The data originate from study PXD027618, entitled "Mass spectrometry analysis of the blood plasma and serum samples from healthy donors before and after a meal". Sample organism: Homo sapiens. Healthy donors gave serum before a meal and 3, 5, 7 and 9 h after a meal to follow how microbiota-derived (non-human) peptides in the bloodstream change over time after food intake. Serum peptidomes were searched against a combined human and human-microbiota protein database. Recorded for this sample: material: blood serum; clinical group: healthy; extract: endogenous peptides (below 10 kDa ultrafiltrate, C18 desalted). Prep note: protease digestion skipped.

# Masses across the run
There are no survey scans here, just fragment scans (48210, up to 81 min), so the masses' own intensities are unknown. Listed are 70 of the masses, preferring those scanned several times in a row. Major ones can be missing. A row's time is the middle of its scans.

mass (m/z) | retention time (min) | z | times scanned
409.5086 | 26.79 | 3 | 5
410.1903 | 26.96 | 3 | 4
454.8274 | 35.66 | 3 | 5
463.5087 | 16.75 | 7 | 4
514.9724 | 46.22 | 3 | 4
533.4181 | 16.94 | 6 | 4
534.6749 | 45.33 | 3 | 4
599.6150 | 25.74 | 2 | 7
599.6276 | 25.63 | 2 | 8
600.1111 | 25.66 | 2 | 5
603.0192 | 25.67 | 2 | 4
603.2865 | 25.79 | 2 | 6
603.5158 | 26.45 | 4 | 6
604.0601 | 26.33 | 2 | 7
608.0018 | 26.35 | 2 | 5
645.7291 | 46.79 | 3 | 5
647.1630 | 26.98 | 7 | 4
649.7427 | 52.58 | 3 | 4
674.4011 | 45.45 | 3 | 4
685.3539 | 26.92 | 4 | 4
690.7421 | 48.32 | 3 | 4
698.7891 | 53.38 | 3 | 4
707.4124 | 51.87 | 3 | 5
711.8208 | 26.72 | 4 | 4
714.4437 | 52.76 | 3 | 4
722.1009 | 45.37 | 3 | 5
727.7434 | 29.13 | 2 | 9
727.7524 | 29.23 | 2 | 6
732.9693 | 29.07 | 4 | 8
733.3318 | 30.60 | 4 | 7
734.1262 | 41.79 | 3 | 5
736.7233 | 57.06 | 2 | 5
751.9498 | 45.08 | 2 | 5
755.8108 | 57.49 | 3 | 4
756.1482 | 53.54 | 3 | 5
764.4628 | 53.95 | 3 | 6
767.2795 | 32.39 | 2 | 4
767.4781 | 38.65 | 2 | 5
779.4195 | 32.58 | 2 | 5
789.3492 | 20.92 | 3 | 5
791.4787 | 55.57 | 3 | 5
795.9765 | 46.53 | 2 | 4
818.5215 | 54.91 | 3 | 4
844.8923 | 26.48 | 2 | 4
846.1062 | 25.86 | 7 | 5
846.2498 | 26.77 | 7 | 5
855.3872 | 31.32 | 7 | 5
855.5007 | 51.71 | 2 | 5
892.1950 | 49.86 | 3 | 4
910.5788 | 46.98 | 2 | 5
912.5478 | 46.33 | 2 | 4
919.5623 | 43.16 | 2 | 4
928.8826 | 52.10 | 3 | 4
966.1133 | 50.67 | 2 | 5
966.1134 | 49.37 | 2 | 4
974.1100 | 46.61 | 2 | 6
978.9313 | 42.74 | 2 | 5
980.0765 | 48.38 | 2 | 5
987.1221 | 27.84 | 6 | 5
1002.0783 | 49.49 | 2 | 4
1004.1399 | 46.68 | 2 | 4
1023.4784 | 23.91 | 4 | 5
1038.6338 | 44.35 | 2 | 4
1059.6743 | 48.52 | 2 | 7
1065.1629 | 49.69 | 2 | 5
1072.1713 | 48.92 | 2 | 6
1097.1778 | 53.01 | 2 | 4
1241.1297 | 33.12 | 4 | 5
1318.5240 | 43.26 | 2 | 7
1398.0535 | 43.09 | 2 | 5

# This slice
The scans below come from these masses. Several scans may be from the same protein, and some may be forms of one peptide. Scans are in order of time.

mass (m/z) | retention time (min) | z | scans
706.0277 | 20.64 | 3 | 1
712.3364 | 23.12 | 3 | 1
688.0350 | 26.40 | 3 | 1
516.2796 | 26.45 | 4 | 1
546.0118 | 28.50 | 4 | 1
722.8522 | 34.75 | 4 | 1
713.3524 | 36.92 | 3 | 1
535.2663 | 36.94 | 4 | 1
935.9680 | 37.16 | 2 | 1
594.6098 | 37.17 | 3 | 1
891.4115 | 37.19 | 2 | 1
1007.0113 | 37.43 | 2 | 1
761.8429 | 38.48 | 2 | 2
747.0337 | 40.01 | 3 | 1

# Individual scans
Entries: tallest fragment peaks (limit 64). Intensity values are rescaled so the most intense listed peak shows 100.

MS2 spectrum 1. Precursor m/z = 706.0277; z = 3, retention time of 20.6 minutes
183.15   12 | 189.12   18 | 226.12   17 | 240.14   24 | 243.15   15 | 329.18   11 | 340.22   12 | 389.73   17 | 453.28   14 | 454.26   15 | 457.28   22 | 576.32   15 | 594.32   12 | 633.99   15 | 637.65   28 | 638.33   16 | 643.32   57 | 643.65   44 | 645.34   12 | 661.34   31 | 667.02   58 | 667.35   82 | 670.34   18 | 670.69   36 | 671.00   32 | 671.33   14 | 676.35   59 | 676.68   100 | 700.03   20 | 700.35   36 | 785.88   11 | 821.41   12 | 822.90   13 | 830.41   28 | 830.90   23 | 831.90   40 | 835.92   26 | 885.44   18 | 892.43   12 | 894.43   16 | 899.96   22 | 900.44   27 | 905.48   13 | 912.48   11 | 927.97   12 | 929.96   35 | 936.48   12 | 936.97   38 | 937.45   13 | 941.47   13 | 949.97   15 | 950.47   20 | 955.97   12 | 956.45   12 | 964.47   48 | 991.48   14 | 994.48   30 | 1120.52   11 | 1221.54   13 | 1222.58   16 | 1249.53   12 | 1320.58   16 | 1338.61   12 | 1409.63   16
Proposed sequence: KEAKHIAEEADRKYEEVA - 90%
Source protein: Tropomyosin alpha-4 chain (TPM4, P67936) (or a close relative)
Fragment matches:
183.15   12 <n/a> | 189.12   18 <y2> | 226.12   17 <n/a> | 240.14   24 <b2-H2O> | 243.15   15 <n/a> | 329.18   11 <b3> | 340.22   12 <n/a> | 389.73   17 <b7++> | 453.28   14 <n/a> | 454.26   15 <n/a> | 457.28   22 <b4> | 576.32   15 <b5-H2O> | 594.32   12 <n/a> | 633.99   15 <n/a> | 637.65   28 <n/a> | 638.33   16 <n/a> | 643.32   57 <n/a> | 643.65   44 <n/a> | 645.34   12 <n/a> | 661.34   31 <n/a> | 667.02   58 <n/a> | 667.35   82 <n/a> | 670.34   18 <n/a> | 670.69   36 <n/a> | 671.00   32 <n/a> | 671.33   14 <n/a> | 676.35   59 <n/a> | 676.68   100 <n/a> | 700.03   20 <precursor-H2O+++> | 700.35   36 <precursor-NH3+++> | 785.88   11 <n/a> | 821.41   12 <y14-H2O++> | 822.90   13 <n/a> | 830.41   28 <y14++> | 830.90   23 <n/a> | 831.90   40 <n/a> | 835.92   26 <n/a> | 885.44   18 <y15-H2O++> | 892.43   12 <n/a> | 894.43   16 <y15++> | 899.96   22 <b15++> | 900.44   27 <n/a> | 905.48   13 <n/a> | 912.48   11 <n/a> | 927.97   12 <n/a> | 929.96   35 <y16++> | 936.48   12 <n/a> | 936.97   38 <n/a> | 937.45   13 <n/a> | 941.47   13 <n/a> | 949.97   15 <n/a> | 950.47   20 <n/a> | 955.97   12 <b16-NH3++> | 956.45   12 <n/a> | 964.47   48 <b16++> | 991.48   14 <y8-H2O> | 994.48   30 <y17++> | 1120.52   11 <n/a> | 1221.54   13 <n/a> | 1222.58   16 <n/a> | 1249.53   12 <n/a> | 1320.58   16 <n/a> | 1338.61   12 <y11> | 1409.63   16 <y12>

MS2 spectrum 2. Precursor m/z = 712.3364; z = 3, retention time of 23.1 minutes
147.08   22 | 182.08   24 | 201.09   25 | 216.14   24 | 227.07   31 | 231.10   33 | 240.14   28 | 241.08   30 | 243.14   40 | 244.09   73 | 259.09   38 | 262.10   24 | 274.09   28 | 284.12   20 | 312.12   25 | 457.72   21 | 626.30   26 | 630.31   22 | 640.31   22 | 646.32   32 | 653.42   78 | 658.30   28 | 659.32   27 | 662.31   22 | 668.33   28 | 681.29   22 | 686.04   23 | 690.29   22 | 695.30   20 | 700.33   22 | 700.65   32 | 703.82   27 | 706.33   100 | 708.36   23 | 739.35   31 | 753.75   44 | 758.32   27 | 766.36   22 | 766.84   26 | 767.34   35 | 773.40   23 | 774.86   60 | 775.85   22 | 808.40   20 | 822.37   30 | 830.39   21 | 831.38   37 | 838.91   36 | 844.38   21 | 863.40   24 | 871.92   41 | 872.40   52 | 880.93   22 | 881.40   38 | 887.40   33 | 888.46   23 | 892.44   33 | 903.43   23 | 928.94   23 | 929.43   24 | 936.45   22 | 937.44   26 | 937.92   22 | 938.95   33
Proposed sequence: EEAEKAADESERGMKVIEN - 99%
Source protein: Tropomyosin alpha-4 chain (TPM4, P67936) (or a close relative)
Fragment matches:
147.08   22 <n/a> | 182.08   24 <n/a> | 201.09   25 <internal EA> | 216.14   24 <n/a> | 227.07   31 <n/a> | 231.10   33 <a2> | 240.14   28 <n/a> | 241.08   30 <b2-H2O> | 243.14   40 <internal IE> | 244.09   73 <y2-H2O> | 259.09   38 <b2> | 262.10   24 <y2> | 274.09   28 <n/a> | 284.12   20 <n/a> | 312.12   25 <b3-H2O> | 457.72   21 <n/a> | 626.30   26 <y17+++> | 630.31   22 <a6> | 640.31   22 <n/a> | 646.32   32 <y11++> | 653.42   78 <n/a> | 658.30   28 <b6> | 659.32   27 <n/a> | 662.31   22 <n/a> | 668.33   28 <n/a> | 681.29   22 <n/a> | 686.04   23 <n/a> | 690.29   22 <n/a> | 695.30   20 <n/a> | 700.33   22 <n/a> | 700.65   32 <n/a> | 703.82   27 <y12++> | 706.33   100 <precursor-H2O+++> | 708.36   23 <n/a> | 739.35   31 <y13++> | 753.75   44 <n/a> | 758.32   27 <b14-H2O++> | 766.36   22 <y14-NH3++> | 766.84   26 <n/a> | 767.34   35 <b14++> | 773.40   23 <y7-NH3> | 774.86   60 <y14++> | 775.85   22 <n/a> | 808.40   20 <n/a> | 822.37   30 <b15-H2O++> | 830.39   21 <y15-NH3++> | 831.38   37 <b15++> | 838.91   36 <y15++> | 844.38   21 <b8> | 863.40   24 <n/a> | 871.92   41 <b16-H2O++> | 872.40   52 <b16-NH3++> | 880.93   22 <n/a> | 881.40   38 <n/a> | 887.40   33 <n/a> | 888.46   23 <n/a> | 892.44   33 <n/a> | 903.43   23 <y16++> | 928.94   23 <b17-NH3++> | 929.43   24 <n/a> | 936.45   22 <n/a> | 937.44   26 <b17++> | 937.92   22 <n/a> | 938.95   33 <y17++>

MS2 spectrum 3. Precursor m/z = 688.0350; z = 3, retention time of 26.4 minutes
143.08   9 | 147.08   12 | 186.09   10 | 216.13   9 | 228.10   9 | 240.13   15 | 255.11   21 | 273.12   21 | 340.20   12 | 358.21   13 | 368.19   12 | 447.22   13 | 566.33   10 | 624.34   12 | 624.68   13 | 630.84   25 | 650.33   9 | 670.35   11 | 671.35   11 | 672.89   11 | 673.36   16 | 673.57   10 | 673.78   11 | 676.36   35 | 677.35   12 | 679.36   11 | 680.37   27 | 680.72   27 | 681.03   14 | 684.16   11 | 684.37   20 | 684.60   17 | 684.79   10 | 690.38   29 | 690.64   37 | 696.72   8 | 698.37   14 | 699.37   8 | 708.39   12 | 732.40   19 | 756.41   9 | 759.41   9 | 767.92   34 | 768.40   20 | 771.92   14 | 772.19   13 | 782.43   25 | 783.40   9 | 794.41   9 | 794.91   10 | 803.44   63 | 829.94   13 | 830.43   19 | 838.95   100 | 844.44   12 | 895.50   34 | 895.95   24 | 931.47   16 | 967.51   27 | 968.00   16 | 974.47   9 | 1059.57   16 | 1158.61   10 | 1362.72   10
Proposed sequence: GAGSIAAATGFVKKDQLGKNE - 99%
Source protein: Alpha-synuclein (SNCA, P37840)
Fragment matches:
143.08   9 <internal AA> | 147.08   12 <n/a> | 186.09   10 <b3> | 216.13   9 <n/a> | 228.10   9 <n/a> | 240.13   15 <n/a> | 255.11   21 <b4-H2O> | 273.12   21 <b4> | 340.20   12 <n/a> | 358.21   13 <n/a> | 368.19   12 <b5-H2O> | 447.22   13 <y4> | 566.33   10 <n/a> | 624.34   12 <n/a> | 624.68   13 <n/a> | 630.84   25 <n/a> | 650.33   9 <n/a> | 670.35   11 <y6-H2O> | 671.35   11 <y6-NH3> | 672.89   11 <n/a> | 673.36   16 <y12-NH3++> | 673.57   10 <n/a> | 673.78   11 <n/a> | 676.36   35 <n/a> | 677.35   12 <n/a> | 679.36   11 <b15-NH3++> | 680.37   27 <n/a> | 680.72   27 <n/a> | 681.03   14 <n/a> | 684.16   11 <n/a> | 684.37   20 <n/a> | 684.60   17 <n/a> | 684.79   10 <n/a> | 690.38   29 <n/a> | 690.64   37 <n/a> | 696.72   8 <n/a> | 698.37   14 <n/a> | 699.37   8 <n/a> | 708.39   12 <n/a> | 732.40   19 <y13++> | 756.41   9 <n/a> | 759.41   9 <y14-NH3++> | 767.92   34 <y14++> | 768.40   20 <n/a> | 771.92   14 <n/a> | 772.19   13 <n/a> | 782.43   25 <n/a> | 783.40   9 <n/a> | 794.41   9 <n/a> | 794.91   10 <y15-NH3++> | 803.44   63 <y15++> | 829.94   13 <y16-H2O++> | 830.43   19 <y16-NH3++> | 838.95   100 <y16++> | 844.44   12 <n/a> | 895.50   34 <y17++> | 895.95   24 <n/a> | 931.47   16 <y8> | 967.51   27 <y19++> | 968.00   16 <n/a> | 974.47   9 <n/a> | 1059.57   16 <y9> | 1158.61   10 <n/a> | 1362.72   10 <y12>

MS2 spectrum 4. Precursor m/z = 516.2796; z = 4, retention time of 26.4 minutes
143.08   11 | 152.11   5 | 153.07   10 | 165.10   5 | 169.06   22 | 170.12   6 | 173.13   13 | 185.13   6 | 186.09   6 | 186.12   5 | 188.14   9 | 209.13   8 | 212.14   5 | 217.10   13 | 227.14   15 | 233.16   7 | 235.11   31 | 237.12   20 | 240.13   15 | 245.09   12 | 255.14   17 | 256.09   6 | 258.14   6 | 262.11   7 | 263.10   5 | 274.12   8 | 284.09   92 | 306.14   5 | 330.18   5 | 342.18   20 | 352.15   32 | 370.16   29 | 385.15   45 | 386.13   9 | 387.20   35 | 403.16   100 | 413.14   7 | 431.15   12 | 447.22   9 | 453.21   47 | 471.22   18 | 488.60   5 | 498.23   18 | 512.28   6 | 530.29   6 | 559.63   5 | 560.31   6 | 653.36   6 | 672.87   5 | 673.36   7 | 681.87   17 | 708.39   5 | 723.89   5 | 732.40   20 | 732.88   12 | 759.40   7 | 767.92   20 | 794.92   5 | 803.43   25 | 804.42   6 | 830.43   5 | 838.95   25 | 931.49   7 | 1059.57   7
Same neutral mass as scan 3, in a different charge state and at about the same time. Shared peaks include that scan's b3, y4, y8, y9, y13++, y14++, y15++ and y16++.
Proposed sequence: GAGSIAAATGFVKKDQLGKNE - 99%
Source protein: Alpha-synuclein (SNCA, P37840)
Fragment matches:
143.08   11 <n/a> | 152.11   5 <n/a> | 153.07   10 <n/a> | 165.10   5 <n/a> | 169.06   22 <n/a> | 170.12   6 <n/a> | 173.13   13 <n/a> | 185.13   6 <n/a> | 186.09   6 <b3> | 186.12   5 <n/a> | 188.14   9 <n/a> | 209.13   8 <n/a> | 212.14   5 <n/a> | 217.10   13 <n/a> | 227.14   15 <n/a> | 233.16   7 <n/a> | 235.11   31 <n/a> | 237.12   20 <n/a> | 240.13   15 <internal GSI-H2O> | 245.09   12 <n/a> | 255.14   17 <n/a> | 256.09   6 <n/a> | 258.14   6 <internal GSI> | 262.11   7 <y2> | 263.10   5 <n/a> | 274.12   8 <n/a> | 284.09   92 <n/a> | 306.14   5 <internal TGF> | 330.18   5 <n/a> | 342.18   20 <n/a> | 352.15   32 <n/a> | 370.16   29 <n/a> | 385.15   45 <n/a> | 386.13   9 <n/a> | 387.20   35 <n/a> | 403.16   100 <n/a> | 413.14   7 <n/a> | 431.15   12 <n/a> | 447.22   9 <y4> | 453.21   47 <n/a> | 471.22   18 <n/a> | 488.60   5 <y13+++> | 498.23   18 <n/a> | 512.28   6 <y14+++> | 530.29   6 <y9++> | 559.63   5 <y16+++> | 560.31   6 <y5> | 653.36   6 <y11++> | 672.87   5 <y12-H2O++> | 673.36   7 <y12-NH3++> | 681.87   17 <y12++> | 708.39   5 <n/a> | 723.89   5 <y13-NH3++> | 732.40   20 <y13++> | 732.88   12 <n/a> | 759.40   7 <y14-NH3++> | 767.92   20 <y14++> | 794.92   5 <y15-NH3++> | 803.43   25 <y15++> | 804.42   6 <n/a> | 830.43   5 <y16-NH3++> | 838.95   25 <y16++> | 931.49   7 <y8> | 1059.57   7 <y9>

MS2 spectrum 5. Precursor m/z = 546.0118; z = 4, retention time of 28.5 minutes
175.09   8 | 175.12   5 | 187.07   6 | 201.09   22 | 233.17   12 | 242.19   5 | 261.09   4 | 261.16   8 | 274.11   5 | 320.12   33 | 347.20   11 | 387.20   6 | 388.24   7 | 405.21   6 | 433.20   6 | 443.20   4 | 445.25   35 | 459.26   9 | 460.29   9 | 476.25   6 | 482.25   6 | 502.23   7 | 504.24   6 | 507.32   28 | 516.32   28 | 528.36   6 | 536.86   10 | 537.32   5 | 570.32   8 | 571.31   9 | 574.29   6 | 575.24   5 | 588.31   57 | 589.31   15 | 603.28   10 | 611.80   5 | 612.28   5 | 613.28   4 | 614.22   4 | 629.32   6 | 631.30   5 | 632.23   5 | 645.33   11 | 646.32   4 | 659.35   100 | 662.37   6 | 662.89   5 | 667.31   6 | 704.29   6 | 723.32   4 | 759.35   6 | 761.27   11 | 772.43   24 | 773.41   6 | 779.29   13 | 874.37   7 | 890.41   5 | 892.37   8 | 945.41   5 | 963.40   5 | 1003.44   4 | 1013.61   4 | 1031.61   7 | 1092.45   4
Proposed sequence: AMKDEEKMEIQEMQLKEA - 65%; AMKDEEKMELQEMQLKEA - 25%
Leucine and isoleucine cannot be told apart here.
Source protein: Tropomyosin alpha-4 chain (TPM4, P67936) (or a close relative)
Fragment matches (top candidate):
175.09   8 <a2> | 175.12   5 <n/a> | 187.07   6 <n/a> | 201.09   22 <y2-H2O> | 233.17   12 <n/a> | 242.19   5 <n/a> | 261.09   4 <n/a> | 261.16   8 <n/a> | 274.11   5 <n/a> | 320.12   33 <n/a> | 347.20   11 <y3> | 387.20   6 <n/a> | 388.24   7 <n/a> | 405.21   6 <n/a> | 433.20   6 <n/a> | 443.20   4 <n/a> | 445.25   35 <n/a> | 459.26   9 <n/a> | 460.29   9 <n/a> | 476.25   6 <n/a> | 482.25   6 <n/a> | 502.23   7 <n/a> | 504.24   6 <n/a> | 507.32   28 <n/a> | 516.32   28 <n/a> | 528.36   6 <n/a> | 536.86   10 <n/a> | 537.32   5 <n/a> | 570.32   8 <y5-H2O> | 571.31   9 <y5-NH3> | 574.29   6 <n/a> | 575.24   5 <b5> | 588.31   57 <n/a> | 589.31   15 <n/a> | 603.28   10 <b10++> | 611.80   5 <n/a> | 612.28   5 <b15+++> | 613.28   4 <n/a> | 614.22   4 <n/a> | 629.32   6 <n/a> | 631.30   5 <n/a> | 632.23   5 <n/a> | 645.33   11 <n/a> | 646.32   4 <n/a> | 659.35   100 <n/a> | 662.37   6 <n/a> | 662.89   5 <n/a> | 667.31   6 <b11++> | 704.29   6 <b6> | 723.32   4 <b12-NH3++> | 759.35   6 <n/a> | 761.27   11 <n/a> | 772.43   24 <n/a> | 773.41   6 <n/a> | 779.29   13 <n/a> | 874.37   7 <n/a> | 890.41   5 <n/a> | 892.37   8 <n/a> | 945.41   5 <b8-H2O> | 963.40   5 <n/a> | 1003.44   4 <n/a> | 1013.61   4 <n/a> | 1031.61   7 <n/a> | 1092.45   4 <b9>

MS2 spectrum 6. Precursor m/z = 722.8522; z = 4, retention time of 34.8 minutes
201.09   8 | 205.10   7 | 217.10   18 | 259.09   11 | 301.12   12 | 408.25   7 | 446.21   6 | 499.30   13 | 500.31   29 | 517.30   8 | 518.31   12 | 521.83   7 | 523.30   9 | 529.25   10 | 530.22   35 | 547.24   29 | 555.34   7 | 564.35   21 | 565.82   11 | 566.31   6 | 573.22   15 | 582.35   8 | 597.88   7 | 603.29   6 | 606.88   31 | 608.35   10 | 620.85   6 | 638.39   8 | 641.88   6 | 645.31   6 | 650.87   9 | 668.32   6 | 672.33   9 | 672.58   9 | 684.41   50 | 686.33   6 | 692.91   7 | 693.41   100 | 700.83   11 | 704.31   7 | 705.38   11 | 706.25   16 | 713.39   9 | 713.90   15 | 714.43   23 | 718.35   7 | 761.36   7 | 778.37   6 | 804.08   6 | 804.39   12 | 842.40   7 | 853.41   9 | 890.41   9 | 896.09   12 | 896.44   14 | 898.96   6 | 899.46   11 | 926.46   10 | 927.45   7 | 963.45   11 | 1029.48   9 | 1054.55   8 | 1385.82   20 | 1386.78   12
Proposed sequence: AMKDEEKMEIQEMQLKEAKHIAEE - 90%
Source protein: Tropomyosin alpha-4 chain (TPM4, P67936)
Fragment matches:
201.09   8 <n/a> | 205.10   7 <n/a> | 217.10   18 <n/a> | 259.09   11 <y2-H2O> | 301.12   12 <n/a> | 408.25   7 <n/a> | 446.21   6 <b4> | 499.30   13 <n/a> | 500.31   29 <n/a> | 517.30   8 <n/a> | 518.31   12 <n/a> | 521.83   7 <n/a> | 523.30   9 <n/a> | 529.25   10 <n/a> | 530.22   35 <n/a> | 547.24   29 <n/a> | 555.34   7 <n/a> | 564.35   21 <n/a> | 565.82   11 <n/a> | 566.31   6 <n/a> | 573.22   15 <n/a> | 582.35   8 <n/a> | 597.88   7 <n/a> | 603.29   6 <b10++> | 606.88   31 <n/a> | 608.35   10 <n/a> | 620.85   6 <n/a> | 638.39   8 <n/a> | 641.88   6 <n/a> | 645.31   6 <n/a> | 650.87   9 <n/a> | 668.32   6 <n/a> | 672.33   9 <y22++++> | 672.58   9 <y22++++ M+1> | 684.41   50 <n/a> | 686.33   6 <y17+++> | 692.91   7 <n/a> | 693.41   100 <n/a> | 700.83   11 <n/a> | 704.31   7 <n/a> | 705.38   11 <n/a> | 706.25   16 <n/a> | 713.39   9 <n/a> | 713.90   15 <n/a> | 714.43   23 <n/a> | 718.35   7 <precursor-H2O++++> | 761.36   7 <n/a> | 778.37   6 <n/a> | 804.08   6 <n/a> | 804.39   12 <n/a> | 842.40   7 <n/a> | 853.41   9 <y21+++> | 890.41   9 <n/a> | 896.09   12 <n/a> | 896.44   14 <n/a> | 898.96   6 <y15++> | 899.46   11 <y15++ M+1> | 926.46   10 <y8> | 927.45   7 <n/a> | 963.45   11 <n/a> | 1029.48   9 <n/a> | 1054.55   8 <y9> | 1385.82   20 <n/a> | 1386.78   12 <n/a>

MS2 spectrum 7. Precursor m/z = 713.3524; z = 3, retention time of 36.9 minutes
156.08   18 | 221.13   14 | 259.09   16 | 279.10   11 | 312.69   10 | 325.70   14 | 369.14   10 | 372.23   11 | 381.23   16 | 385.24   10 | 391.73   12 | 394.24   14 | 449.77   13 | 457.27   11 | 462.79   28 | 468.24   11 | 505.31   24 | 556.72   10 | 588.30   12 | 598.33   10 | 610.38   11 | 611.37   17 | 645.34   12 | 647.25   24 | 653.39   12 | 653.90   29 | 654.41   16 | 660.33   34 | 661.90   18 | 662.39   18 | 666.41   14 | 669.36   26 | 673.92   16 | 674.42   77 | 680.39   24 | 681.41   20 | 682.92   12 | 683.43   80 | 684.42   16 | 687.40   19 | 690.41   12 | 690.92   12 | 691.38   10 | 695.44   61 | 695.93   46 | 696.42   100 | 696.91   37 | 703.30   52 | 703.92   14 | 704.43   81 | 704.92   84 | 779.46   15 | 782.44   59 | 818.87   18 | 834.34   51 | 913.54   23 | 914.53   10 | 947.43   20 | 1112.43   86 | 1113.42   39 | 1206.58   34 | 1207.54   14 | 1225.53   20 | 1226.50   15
Proposed sequence: STRGDADMYDLPKKEDALL - 90%
Source protein: Emerin (EMD, P50402)
Fragment matches:
156.08   18 <n/a> | 221.13   14 <n/a> | 259.09   16 <n/a> | 279.10   11 <n/a> | 312.69   10 <n/a> | 325.70   14 <n/a> | 369.14   10 <n/a> | 372.23   11 <n/a> | 381.23   16 <n/a> | 385.24   10 <n/a> | 391.73   12 <n/a> | 394.24   14 <n/a> | 449.77   13 <n/a> | 457.27   11 <y8++> | 462.79   28 <n/a> | 468.24   11 <n/a> | 505.31   24 <y9-NH3++> | 556.72   10 <b10++> | 588.30   12 <n/a> | 598.33   10 <n/a> | 610.38   11 <n/a> | 611.37   17 <n/a> | 645.34   12 <n/a> | 647.25   24 <n/a> | 653.39   12 <n/a> | 653.90   29 <n/a> | 654.41   16 <n/a> | 660.33   34 <n/a> | 661.90   18 <n/a> | 662.39   18 <n/a> | 666.41   14 <n/a> | 669.36   26 <n/a> | 673.92   16 <n/a> | 674.42   77 <n/a> | 680.39   24 <n/a> | 681.41   20 <n/a> | 682.92   12 <n/a> | 683.43   80 <n/a> | 684.42   16 <n/a> | 687.40   19 <n/a> | 690.41   12 <n/a> | 690.92   12 <n/a> | 691.38   10 <n/a> | 695.44   61 <n/a> | 695.93   46 <n/a> | 696.42   100 <n/a> | 696.91   37 <n/a> | 703.30   52 <b7> | 703.92   14 <n/a> | 704.43   81 <n/a> | 704.92   84 <n/a> | 779.46   15 <n/a> | 782.44   59 <n/a> | 818.87   18 <n/a> | 834.34   51 <b8> | 913.54   23 <y8> | 914.53   10 <n/a> | 947.43   20 <b17++> | 1112.43   86 <b10> | 1113.42   39 <n/a> | 1206.58   34 <n/a> | 1207.54   14 <n/a> | 1225.53   20 <b11> | 1226.50   15 <n/a>

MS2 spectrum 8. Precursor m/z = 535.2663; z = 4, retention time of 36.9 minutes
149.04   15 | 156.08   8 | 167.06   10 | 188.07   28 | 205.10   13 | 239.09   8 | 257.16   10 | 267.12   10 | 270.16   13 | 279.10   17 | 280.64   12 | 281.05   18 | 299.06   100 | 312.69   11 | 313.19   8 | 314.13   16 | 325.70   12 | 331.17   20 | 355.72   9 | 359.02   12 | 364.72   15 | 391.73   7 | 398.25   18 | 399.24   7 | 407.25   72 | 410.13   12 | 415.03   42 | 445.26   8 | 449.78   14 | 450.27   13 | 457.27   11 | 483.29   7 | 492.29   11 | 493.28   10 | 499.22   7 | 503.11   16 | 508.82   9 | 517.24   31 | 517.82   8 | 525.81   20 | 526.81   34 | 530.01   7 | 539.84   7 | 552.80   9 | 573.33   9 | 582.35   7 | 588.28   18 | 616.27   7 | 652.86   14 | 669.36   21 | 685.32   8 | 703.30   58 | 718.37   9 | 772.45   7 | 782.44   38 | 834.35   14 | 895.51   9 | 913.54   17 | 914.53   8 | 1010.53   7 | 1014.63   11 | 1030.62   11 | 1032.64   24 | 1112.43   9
The same neutral mass as scan 7, in a different charge state and at about the same time. Shared peaks include that scan's b7, b8, b10, y8 and y8++.
Proposed sequence: STRGDADMYDLPKKEDALL - 90%
Source protein: Emerin (EMD, P50402)
Fragment matches:
149.04   15 <n/a> | 156.08   8 <n/a> | 167.06   10 <n/a> | 188.07   28 <n/a> | 205.10   13 <n/a> | 239.09   8 <n/a> | 257.16   10 <n/a> | 267.12   10 <n/a> | 270.16   13 <n/a> | 279.10   17 <n/a> | 280.64   12 <n/a> | 281.05   18 <n/a> | 299.06   100 <n/a> | 312.69   11 <n/a> | 313.19   8 <n/a> | 314.13   16 <n/a> | 325.70   12 <n/a> | 331.17   20 <n/a> | 355.72   9 <n/a> | 359.02   12 <n/a> | 364.72   15 <n/a> | 391.73   7 <n/a> | 398.25   18 <n/a> | 399.24   7 <n/a> | 407.25   72 <n/a> | 410.13   12 <n/a> | 415.03   42 <n/a> | 445.26   8 <n/a> | 449.78   14 <n/a> | 450.27   13 <n/a> | 457.27   11 <y8++> | 483.29   7 <n/a> | 492.29   11 <n/a> | 493.28   10 <n/a> | 499.22   7 <b5-H2O> | 503.11   16 <n/a> | 508.82   9 <n/a> | 517.24   31 <b5> | 517.82   8 <n/a> | 525.81   20 <n/a> | 526.81   34 <n/a> | 530.01   7 <n/a> | 539.84   7 <n/a> | 552.80   9 <n/a> | 573.33   9 <n/a> | 582.35   7 <n/a> | 588.28   18 <b6> | 616.27   7 <n/a> | 652.86   14 <y11++> | 669.36   21 <n/a> | 685.32   8 <n/a> | 703.30   58 <b7> | 718.37   9 <y12++> | 772.45   7 <n/a> | 782.44   38 <n/a> | 834.35   14 <b8> | 895.51   9 <y8-H2O> | 913.54   17 <y8> | 914.53   8 <n/a> | 1010.53   7 <n/a> | 1014.63   11 <n/a> | 1030.62   11 <n/a> | 1032.64   24 <n/a> | 1112.43   9 <b10>

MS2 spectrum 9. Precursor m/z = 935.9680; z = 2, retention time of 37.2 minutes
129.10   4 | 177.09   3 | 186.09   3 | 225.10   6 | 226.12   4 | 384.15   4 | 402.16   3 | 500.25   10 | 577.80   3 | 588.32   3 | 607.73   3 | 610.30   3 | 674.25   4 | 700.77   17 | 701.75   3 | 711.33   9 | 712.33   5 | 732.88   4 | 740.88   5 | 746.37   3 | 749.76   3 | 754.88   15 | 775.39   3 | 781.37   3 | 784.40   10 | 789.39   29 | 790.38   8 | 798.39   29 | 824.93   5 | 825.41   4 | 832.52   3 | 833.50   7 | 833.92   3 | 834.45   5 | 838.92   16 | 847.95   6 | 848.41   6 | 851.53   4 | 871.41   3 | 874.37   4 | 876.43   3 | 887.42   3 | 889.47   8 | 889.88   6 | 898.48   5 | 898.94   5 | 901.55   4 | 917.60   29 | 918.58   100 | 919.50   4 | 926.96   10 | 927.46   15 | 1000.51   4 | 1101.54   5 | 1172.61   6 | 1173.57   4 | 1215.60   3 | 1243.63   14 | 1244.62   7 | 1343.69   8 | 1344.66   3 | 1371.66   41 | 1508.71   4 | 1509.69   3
Proposed sequence: (+42.01)-SGQSLTDRITAAQHSVTG - 99%
Source protein: Phosphatidylinositol-binding clathrin assembly protein (PICALM, Q13492)
Fragment matches:
129.10   4 <n/a> | 177.09   3 <y2> | 186.09   3 <n/a> | 225.10   6 <n/a> | 226.12   4 <n/a> | 384.15   4 <b4-H2O> | 402.16   3 <b4> | 500.25   10 <y5> | 577.80   3 <b11-H2O++> | 588.32   3 <n/a> | 607.73   3 <n/a> | 610.30   3 <y6-H2O> | 674.25   4 <n/a> | 700.77   17 <n/a> | 701.75   3 <n/a> | 711.33   9 <n/a> | 712.33   5 <n/a> | 732.88   4 <n/a> | 740.88   5 <n/a> | 746.37   3 <b14-NH3++> | 749.76   3 <n/a> | 754.88   15 <b14++> | 775.39   3 <n/a> | 781.37   3 <n/a> | 784.40   10 <n/a> | 789.39   29 <b15-H2O++> | 790.38   8 <n/a> | 798.39   29 <b15++> | 824.93   5 <n/a> | 825.41   4 <n/a> | 832.52   3 <n/a> | 833.50   7 <n/a> | 833.92   3 <y16-H2O++> | 834.45   5 <n/a> | 838.92   16 <b16-H2O++> | 847.95   6 <n/a> | 848.41   6 <n/a> | 851.53   4 <n/a> | 871.41   3 <y9> | 874.37   4 <n/a> | 876.43   3 <n/a> | 887.42   3 <b8> | 889.47   8 <n/a> | 889.88   6 <n/a> | 898.48   5 <n/a> | 898.94   5 <n/a> | 901.55   4 <n/a> | 917.60   29 <n/a> | 918.58   100 <n/a> | 919.50   4 <n/a> | 926.96   10 <precursor-H2O++> | 927.46   15 <precursor-NH3++> | 1000.51   4 <b9> | 1101.54   5 <b10> | 1172.61   6 <b11> | 1173.57   4 <n/a> | 1215.60   3 <n/a> | 1243.63   14 <b12> | 1244.62   7 <n/a> | 1343.69   8 <a13> | 1344.66   3 <n/a> | 1371.66   41 <b13> | 1508.71   4 <n/a> | 1509.69   3 <n/a>

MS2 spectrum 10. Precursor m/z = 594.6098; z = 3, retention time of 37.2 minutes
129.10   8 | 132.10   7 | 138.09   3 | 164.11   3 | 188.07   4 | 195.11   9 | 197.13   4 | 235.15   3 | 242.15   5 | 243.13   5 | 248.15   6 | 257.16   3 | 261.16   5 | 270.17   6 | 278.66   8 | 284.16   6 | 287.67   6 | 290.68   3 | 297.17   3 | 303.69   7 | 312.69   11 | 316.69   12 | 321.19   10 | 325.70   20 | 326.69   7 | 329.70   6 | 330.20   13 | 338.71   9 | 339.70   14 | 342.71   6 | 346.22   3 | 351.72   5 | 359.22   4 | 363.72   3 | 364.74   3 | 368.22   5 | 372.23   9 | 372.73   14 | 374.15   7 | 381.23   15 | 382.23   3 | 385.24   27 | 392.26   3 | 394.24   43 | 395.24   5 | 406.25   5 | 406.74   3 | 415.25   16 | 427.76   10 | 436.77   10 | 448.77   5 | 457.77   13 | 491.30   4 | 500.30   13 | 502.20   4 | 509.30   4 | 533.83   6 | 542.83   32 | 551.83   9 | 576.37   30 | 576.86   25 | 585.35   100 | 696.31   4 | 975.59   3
Proposed sequence: MKDEEKMEIQEMQL - 45%; MKDEEKMELQEMQL - 15%; none of these - 40%
Leucine and isoleucine cannot be told apart here.
Source protein: Tropomyosin alpha-4 chain (TPM4, P67936) (or a close relative), if the peptide is right
Fragment matches (top candidate):
129.10   8 <n/a> | 132.10   7 <y1> | 138.09   3 <n/a> | 164.11   3 <n/a> | 188.07   4 <n/a> | 195.11   9 <n/a> | 197.13   4 <n/a> | 235.15   3 <n/a> | 242.15   5 <y2-H2O> | 243.13   5 <y2-NH3> | 248.15   6 <n/a> | 257.16   3 <n/a> | 261.16   5 <n/a> | 270.17   6 <n/a> | 278.66   8 <n/a> | 284.16   6 <n/a> | 287.67   6 <n/a> | 290.68   3 <n/a> | 297.17   3 <n/a> | 303.69   7 <n/a> | 312.69   11 <n/a> | 316.69   12 <n/a> | 321.19   10 <n/a> | 325.70   20 <n/a> | 326.69   7 <n/a> | 329.70   6 <n/a> | 330.20   13 <n/a> | 338.71   9 <n/a> | 339.70   14 <n/a> | 342.71   6 <n/a> | 346.22   3 <n/a> | 351.72   5 <n/a> | 359.22   4 <n/a> | 363.72   3 <n/a> | 364.74   3 <n/a> | 368.22   5 <n/a> | 372.23   9 <n/a> | 372.73   14 <n/a> | 374.15   7 <n/a> | 381.23   15 <n/a> | 382.23   3 <n/a> | 385.24   27 <n/a> | 392.26   3 <n/a> | 394.24   43 <n/a> | 395.24   5 <n/a> | 406.25   5 <n/a> | 406.74   3 <n/a> | 415.25   16 <n/a> | 427.76   10 <n/a> | 436.77   10 <n/a> | 448.77   5 <n/a> | 457.77   13 <n/a> | 491.30   4 <n/a> | 500.30   13 <n/a> | 502.20   4 <n/a> | 509.30   4 <n/a> | 533.83   6 <n/a> | 542.83   32 <n/a> | 551.83   9 <n/a> | 576.37   30 <n/a> | 576.86   25 <n/a> | 585.35   100 <n/a> | 696.31   4 <b11++> | 975.59   3 <n/a>

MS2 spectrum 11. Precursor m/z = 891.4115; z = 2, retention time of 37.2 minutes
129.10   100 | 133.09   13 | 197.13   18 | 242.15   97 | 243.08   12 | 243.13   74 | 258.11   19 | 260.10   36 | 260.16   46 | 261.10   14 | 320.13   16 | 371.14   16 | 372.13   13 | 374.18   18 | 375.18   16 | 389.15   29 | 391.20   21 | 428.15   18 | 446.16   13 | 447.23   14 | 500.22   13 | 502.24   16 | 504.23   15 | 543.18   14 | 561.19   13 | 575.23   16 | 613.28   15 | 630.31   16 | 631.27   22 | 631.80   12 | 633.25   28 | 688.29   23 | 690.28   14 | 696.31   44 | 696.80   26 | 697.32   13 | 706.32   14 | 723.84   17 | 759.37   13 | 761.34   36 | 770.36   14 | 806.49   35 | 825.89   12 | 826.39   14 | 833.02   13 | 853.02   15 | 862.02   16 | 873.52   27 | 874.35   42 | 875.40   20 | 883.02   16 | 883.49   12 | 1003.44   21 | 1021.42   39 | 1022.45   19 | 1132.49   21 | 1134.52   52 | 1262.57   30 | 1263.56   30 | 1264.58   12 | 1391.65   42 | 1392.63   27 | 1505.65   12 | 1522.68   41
Proposed sequence: MKDEEKMEIQEMQL - 70%; MKDEEKMELQEMQL - 25%
Leucine and isoleucine cannot be told apart here.
Source protein: Tropomyosin alpha-4 chain (TPM4, P67936) (or a close relative)
Fragment matches (top candidate):
129.10   100 <n/a> | 133.09   13 <n/a> | 197.13   18 <n/a> | 242.15   97 <y2-H2O> | 243.08   12 <n/a> | 243.13   74 <y2-NH3> | 258.11   19 <n/a> | 260.10   36 <n/a> | 260.16   46 <y2> | 261.10   14 <n/a> | 320.13   16 <n/a> | 371.14   16 <internal QEM-H2O> | 372.13   13 <n/a> | 374.18   18 <y3-NH3> | 375.18   16 <b3> | 389.15   29 <internal QEM> | 391.20   21 <y3> | 428.15   18 <n/a> | 446.16   13 <n/a> | 447.23   14 <n/a> | 500.22   13 <n/a> | 502.24   16 <y4-H2O> | 504.23   15 <n/a> | 543.18   14 <n/a> | 561.19   13 <n/a> | 575.23   16 <n/a> | 613.28   15 <n/a> | 630.31   16 <n/a> | 631.27   22 <y5-NH3> | 631.80   12 <b10++> | 633.25   28 <b5> | 688.29   23 <n/a> | 690.28   14 <n/a> | 696.31   44 <b11++> | 696.80   26 <n/a> | 697.32   13 <n/a> | 706.32   14 <n/a> | 723.84   17 <n/a> | 759.37   13 <n/a> | 761.34   36 <b6> | 770.36   14 <n/a> | 806.49   35 <n/a> | 825.89   12 <y13++> | 826.39   14 <y13++ M+1> | 833.02   13 <n/a> | 853.02   15 <n/a> | 862.02   16 <n/a> | 873.52   27 <n/a> | 874.35   42 <n/a> | 875.40   20 <n/a> | 883.02   16 <n/a> | 883.49   12 <n/a> | 1003.44   21 <b8-H2O> | 1021.42   39 <b8> | 1022.45   19 <n/a> | 1132.49   21 <n/a> | 1134.52   52 <b9> | 1262.57   30 <b10> | 1263.56   30 <n/a> | 1264.58   12 <n/a> | 1391.65   42 <b11> | 1392.63   27 <n/a> | 1505.65   12 <b12-NH3> | 1522.68   41 <b12>

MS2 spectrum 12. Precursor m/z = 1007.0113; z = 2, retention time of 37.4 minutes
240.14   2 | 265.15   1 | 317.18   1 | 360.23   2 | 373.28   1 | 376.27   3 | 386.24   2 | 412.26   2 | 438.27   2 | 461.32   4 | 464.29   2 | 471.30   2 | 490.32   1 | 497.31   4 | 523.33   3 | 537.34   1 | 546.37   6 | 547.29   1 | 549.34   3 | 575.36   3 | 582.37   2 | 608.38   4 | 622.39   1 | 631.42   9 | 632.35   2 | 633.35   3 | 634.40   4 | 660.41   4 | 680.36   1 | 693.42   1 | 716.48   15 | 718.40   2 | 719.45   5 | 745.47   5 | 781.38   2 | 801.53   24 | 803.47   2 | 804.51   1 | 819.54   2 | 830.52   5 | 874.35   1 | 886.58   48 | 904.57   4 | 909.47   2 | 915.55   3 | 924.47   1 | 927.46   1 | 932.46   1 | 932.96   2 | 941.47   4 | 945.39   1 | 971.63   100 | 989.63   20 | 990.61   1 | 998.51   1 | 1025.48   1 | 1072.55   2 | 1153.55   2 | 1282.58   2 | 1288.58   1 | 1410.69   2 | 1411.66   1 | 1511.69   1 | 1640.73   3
Proposed sequence: (+42.01)-AAPEERDLTQEQTEKLL - 90%
Source protein: FAS-associated factor 2 (FAF2, Q96CS3)
Fragment matches:
240.14   2 <n/a> | 265.15   1 <n/a> | 317.18   1 <n/a> | 360.23   2 <n/a> | 373.28   1 <y3> | 376.27   3 <n/a> | 386.24   2 <n/a> | 412.26   2 <n/a> | 438.27   2 <n/a> | 461.32   4 <n/a> | 464.29   2 <n/a> | 471.30   2 <n/a> | 490.32   1 <n/a> | 497.31   4 <n/a> | 523.33   3 <n/a> | 537.34   1 <n/a> | 546.37   6 <n/a> | 547.29   1 <n/a> | 549.34   3 <n/a> | 575.36   3 <n/a> | 582.37   2 <n/a> | 608.38   4 <n/a> | 622.39   1 <n/a> | 631.42   9 <n/a> | 632.35   2 <n/a> | 633.35   3 <n/a> | 634.40   4 <n/a> | 660.41   4 <n/a> | 680.36   1 <n/a> | 693.42   1 <n/a> | 716.48   15 <n/a> | 718.40   2 <n/a> | 719.45   5 <n/a> | 745.47   5 <n/a> | 781.38   2 <n/a> | 801.53   24 <n/a> | 803.47   2 <n/a> | 804.51   1 <n/a> | 819.54   2 <n/a> | 830.52   5 <n/a> | 874.35   1 <n/a> | 886.58   48 <n/a> | 904.57   4 <n/a> | 909.47   2 <n/a> | 915.55   3 <n/a> | 924.47   1 <n/a> | 927.46   1 <n/a> | 932.46   1 <b16-H2O++> | 932.96   2 <b16-NH3++> | 941.47   4 <b16++> | 945.39   1 <n/a> | 971.63   100 <n/a> | 989.63   20 <n/a> | 990.61   1 <n/a> | 998.51   1 <precursor-NH3++> | 1025.48   1 <b9> | 1072.55   2 <y9-NH3> | 1153.55   2 <b10> | 1282.58   2 <b11> | 1288.58   1 <n/a> | 1410.69   2 <n/a> | 1411.66   1 <n/a> | 1511.69   1 <b13> | 1640.73   3 <b14>

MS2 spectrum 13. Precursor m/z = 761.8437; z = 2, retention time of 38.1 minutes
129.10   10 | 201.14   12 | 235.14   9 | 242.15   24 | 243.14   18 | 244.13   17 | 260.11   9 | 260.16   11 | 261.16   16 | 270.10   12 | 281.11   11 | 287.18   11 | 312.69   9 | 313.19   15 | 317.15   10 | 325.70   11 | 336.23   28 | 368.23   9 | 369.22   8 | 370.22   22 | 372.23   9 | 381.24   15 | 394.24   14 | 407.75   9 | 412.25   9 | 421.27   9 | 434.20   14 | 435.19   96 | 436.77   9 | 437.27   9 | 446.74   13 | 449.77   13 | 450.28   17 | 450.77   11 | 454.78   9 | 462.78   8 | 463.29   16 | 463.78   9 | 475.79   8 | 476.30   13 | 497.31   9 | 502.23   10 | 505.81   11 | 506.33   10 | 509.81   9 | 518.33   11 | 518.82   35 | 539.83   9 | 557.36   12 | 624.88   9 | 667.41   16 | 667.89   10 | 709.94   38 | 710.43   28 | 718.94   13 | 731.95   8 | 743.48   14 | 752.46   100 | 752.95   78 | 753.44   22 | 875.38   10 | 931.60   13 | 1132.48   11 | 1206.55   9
Proposed sequence: DEEKMEIQEMQL - 30%; DEEKMELQEMQL - 10%; none of these - 60%
Leucine and isoleucine cannot be told apart here.
Source protein: Tropomyosin alpha-4 chain (TPM4, P67936) (or a close relative), if the peptide is right
Fragment matches (top candidate):
129.10   10 <n/a> | 201.14   12 <n/a> | 235.14   9 <n/a> | 242.15   24 <y2-H2O> | 243.14   18 <y2-NH3> | 244.13   17 <n/a> | 260.11   9 <n/a> | 260.16   11 <y2> | 261.16   16 <n/a> | 270.10   12 <n/a> | 281.11   11 <n/a> | 287.18   11 <n/a> | 312.69   9 <n/a> | 313.19   15 <n/a> | 317.15   10 <n/a> | 325.70   11 <n/a> | 336.23   28 <n/a> | 368.23   9 <n/a> | 369.22   8 <n/a> | 370.22   22 <n/a> | 372.23   9 <n/a> | 381.24   15 <n/a> | 394.24   14 <n/a> | 407.75   9 <n/a> | 412.25   9 <n/a> | 421.27   9 <n/a> | 434.20   14 <n/a> | 435.19   96 <n/a> | 436.77   9 <n/a> | 437.27   9 <n/a> | 446.74   13 <n/a> | 449.77   13 <n/a> | 450.28   17 <n/a> | 450.77   11 <n/a> | 454.78   9 <n/a> | 462.78   8 <n/a> | 463.29   16 <n/a> | 463.78   9 <n/a> | 475.79   8 <n/a> | 476.30   13 <n/a> | 497.31   9 <n/a> | 502.23   10 <b8++> | 505.81   11 <n/a> | 506.33   10 <n/a> | 509.81   9 <n/a> | 518.33   11 <n/a> | 518.82   35 <n/a> | 539.83   9 <n/a> | 557.36   12 <n/a> | 624.88   9 <n/a> | 667.41   16 <n/a> | 667.89   10 <n/a> | 709.94   38 <n/a> | 710.43   28 <n/a> | 718.94   13 <n/a> | 731.95   8 <n/a> | 743.48   14 <n/a> | 752.46   100 <n/a> | 752.95   78 <n/a> | 753.44   22 <n/a> | 875.38   10 <b7> | 931.60   13 <n/a> | 1132.48   11 <b9> | 1206.55   9 <n/a>

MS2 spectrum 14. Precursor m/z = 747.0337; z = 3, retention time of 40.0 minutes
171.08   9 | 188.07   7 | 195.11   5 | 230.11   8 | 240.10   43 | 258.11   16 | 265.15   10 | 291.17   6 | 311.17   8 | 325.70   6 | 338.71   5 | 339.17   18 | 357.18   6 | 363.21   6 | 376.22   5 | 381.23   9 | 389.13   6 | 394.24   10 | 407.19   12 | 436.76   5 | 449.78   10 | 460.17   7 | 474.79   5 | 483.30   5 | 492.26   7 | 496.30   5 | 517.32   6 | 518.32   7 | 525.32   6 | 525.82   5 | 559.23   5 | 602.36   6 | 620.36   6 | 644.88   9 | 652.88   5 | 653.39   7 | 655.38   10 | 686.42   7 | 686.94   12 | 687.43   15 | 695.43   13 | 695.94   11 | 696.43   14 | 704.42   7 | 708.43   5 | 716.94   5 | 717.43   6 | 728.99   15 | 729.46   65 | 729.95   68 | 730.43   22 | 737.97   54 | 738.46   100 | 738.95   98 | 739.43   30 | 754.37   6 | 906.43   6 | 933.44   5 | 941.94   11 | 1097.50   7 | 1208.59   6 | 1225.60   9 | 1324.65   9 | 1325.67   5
Proposed sequence: (+42.01)-AGSVADSDAVVKLDDGHLNNSL - 90%
Source protein: Galectin-related protein (LGALSL, Q3ZCW2)
Fragment matches:
171.08   9 <b2> | 188.07   7 <n/a> | 195.11   5 <n/a> | 230.11   8 <a3> | 240.10   43 <b3-H2O> | 258.11   16 <b3> | 265.15   10 <n/a> | 291.17   6 <n/a> | 311.17   8 <n/a> | 325.70   6 <n/a> | 338.71   5 <n/a> | 339.17   18 <b4-H2O> | 357.18   6 <b4> | 363.21   6 <n/a> | 376.22   5 <n/a> | 381.23   9 <n/a> | 389.13   6 <n/a> | 394.24   10 <n/a> | 407.19   12 <n/a> | 436.76   5 <n/a> | 449.78   10 <n/a> | 460.17   7 <n/a> | 474.79   5 <n/a> | 483.30   5 <n/a> | 492.26   7 <n/a> | 496.30   5 <n/a> | 517.32   6 <n/a> | 518.32   7 <n/a> | 525.32   6 <n/a> | 525.82   5 <n/a> | 559.23   5 <n/a> | 602.36   6 <n/a> | 620.36   6 <n/a> | 644.88   9 <n/a> | 652.88   5 <n/a> | 653.39   7 <n/a> | 655.38   10 <n/a> | 686.42   7 <n/a> | 686.94   12 <n/a> | 687.43   15 <n/a> | 695.43   13 <n/a> | 695.94   11 <n/a> | 696.43   14 <n/a> | 704.42   7 <n/a> | 708.43   5 <n/a> | 716.94   5 <n/a> | 717.43   6 <n/a> | 728.99   15 <n/a> | 729.46   65 <n/a> | 729.95   68 <n/a> | 730.43   22 <n/a> | 737.97   54 <n/a> | 738.46   100 <n/a> | 738.95   98 <n/a> | 739.43   30 <n/a> | 754.37   6 <y7> | 906.43   6 <y17++> | 933.44   5 <y18-NH3++> | 941.94   11 <y18++> | 1097.50   7 <y10> | 1208.59   6 <y11-NH3> | 1225.60   9 <y11> | 1324.65   9 <y12> | 1325.67   5 <n/a>

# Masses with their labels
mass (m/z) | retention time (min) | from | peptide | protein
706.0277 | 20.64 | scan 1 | KEAKHIAEEADRKYEEVA | TPM4 (or a close relative)
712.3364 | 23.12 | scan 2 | EEAEKAADESERGMKVIEN | TPM4 (or a close relative)
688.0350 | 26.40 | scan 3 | GAGSIAAATGFVKKDQLGKNE | SNCA
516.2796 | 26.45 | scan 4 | GAGSIAAATGFVKKDQLGKNE | SNCA
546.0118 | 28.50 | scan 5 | AMKDEEKMEIQEMQLKEA (I or L uncertain) | TPM4 (or a close relative)
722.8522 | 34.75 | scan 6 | AMKDEEKMEIQEMQLKEAKHIAEE | TPM4
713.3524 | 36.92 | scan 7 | STRGDADMYDLPKKEDALL | EMD
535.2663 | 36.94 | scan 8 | STRGDADMYDLPKKEDALL | EMD
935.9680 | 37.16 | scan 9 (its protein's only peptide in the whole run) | (+42.01)-SGQSLTDRITAAQHSVTG | PICALM (rests on one peptide)
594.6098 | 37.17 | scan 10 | MKDEEKMEIQEMQL (only a guess) | TPM4 (or a close relative), if the peptide is right
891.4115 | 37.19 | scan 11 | MKDEEKMEIQEMQL (I or L uncertain) | TPM4 (or a close relative)
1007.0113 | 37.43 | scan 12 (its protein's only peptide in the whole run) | (+42.01)-AAPEERDLTQEQTEKLL | FAF2 (rests on one peptide)
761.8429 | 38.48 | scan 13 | DEEKMEIQEMQL (only a guess) | TPM4 (or a close relative), if the peptide is right
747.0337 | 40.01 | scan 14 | (+42.01)-AGSVADSDAVVKLDDGHLNNSL | LGALSL

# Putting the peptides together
- Scans 1, 2, 5, 6 and 11: 5 peptides of Tropomyosin alpha-4 chain (TPM4, P67936). These scans cover residues 78-96 and 98-130 of its 248 residues. 4 of the peptides could also come from a close relative. Scans 10 and 13 may belong here too.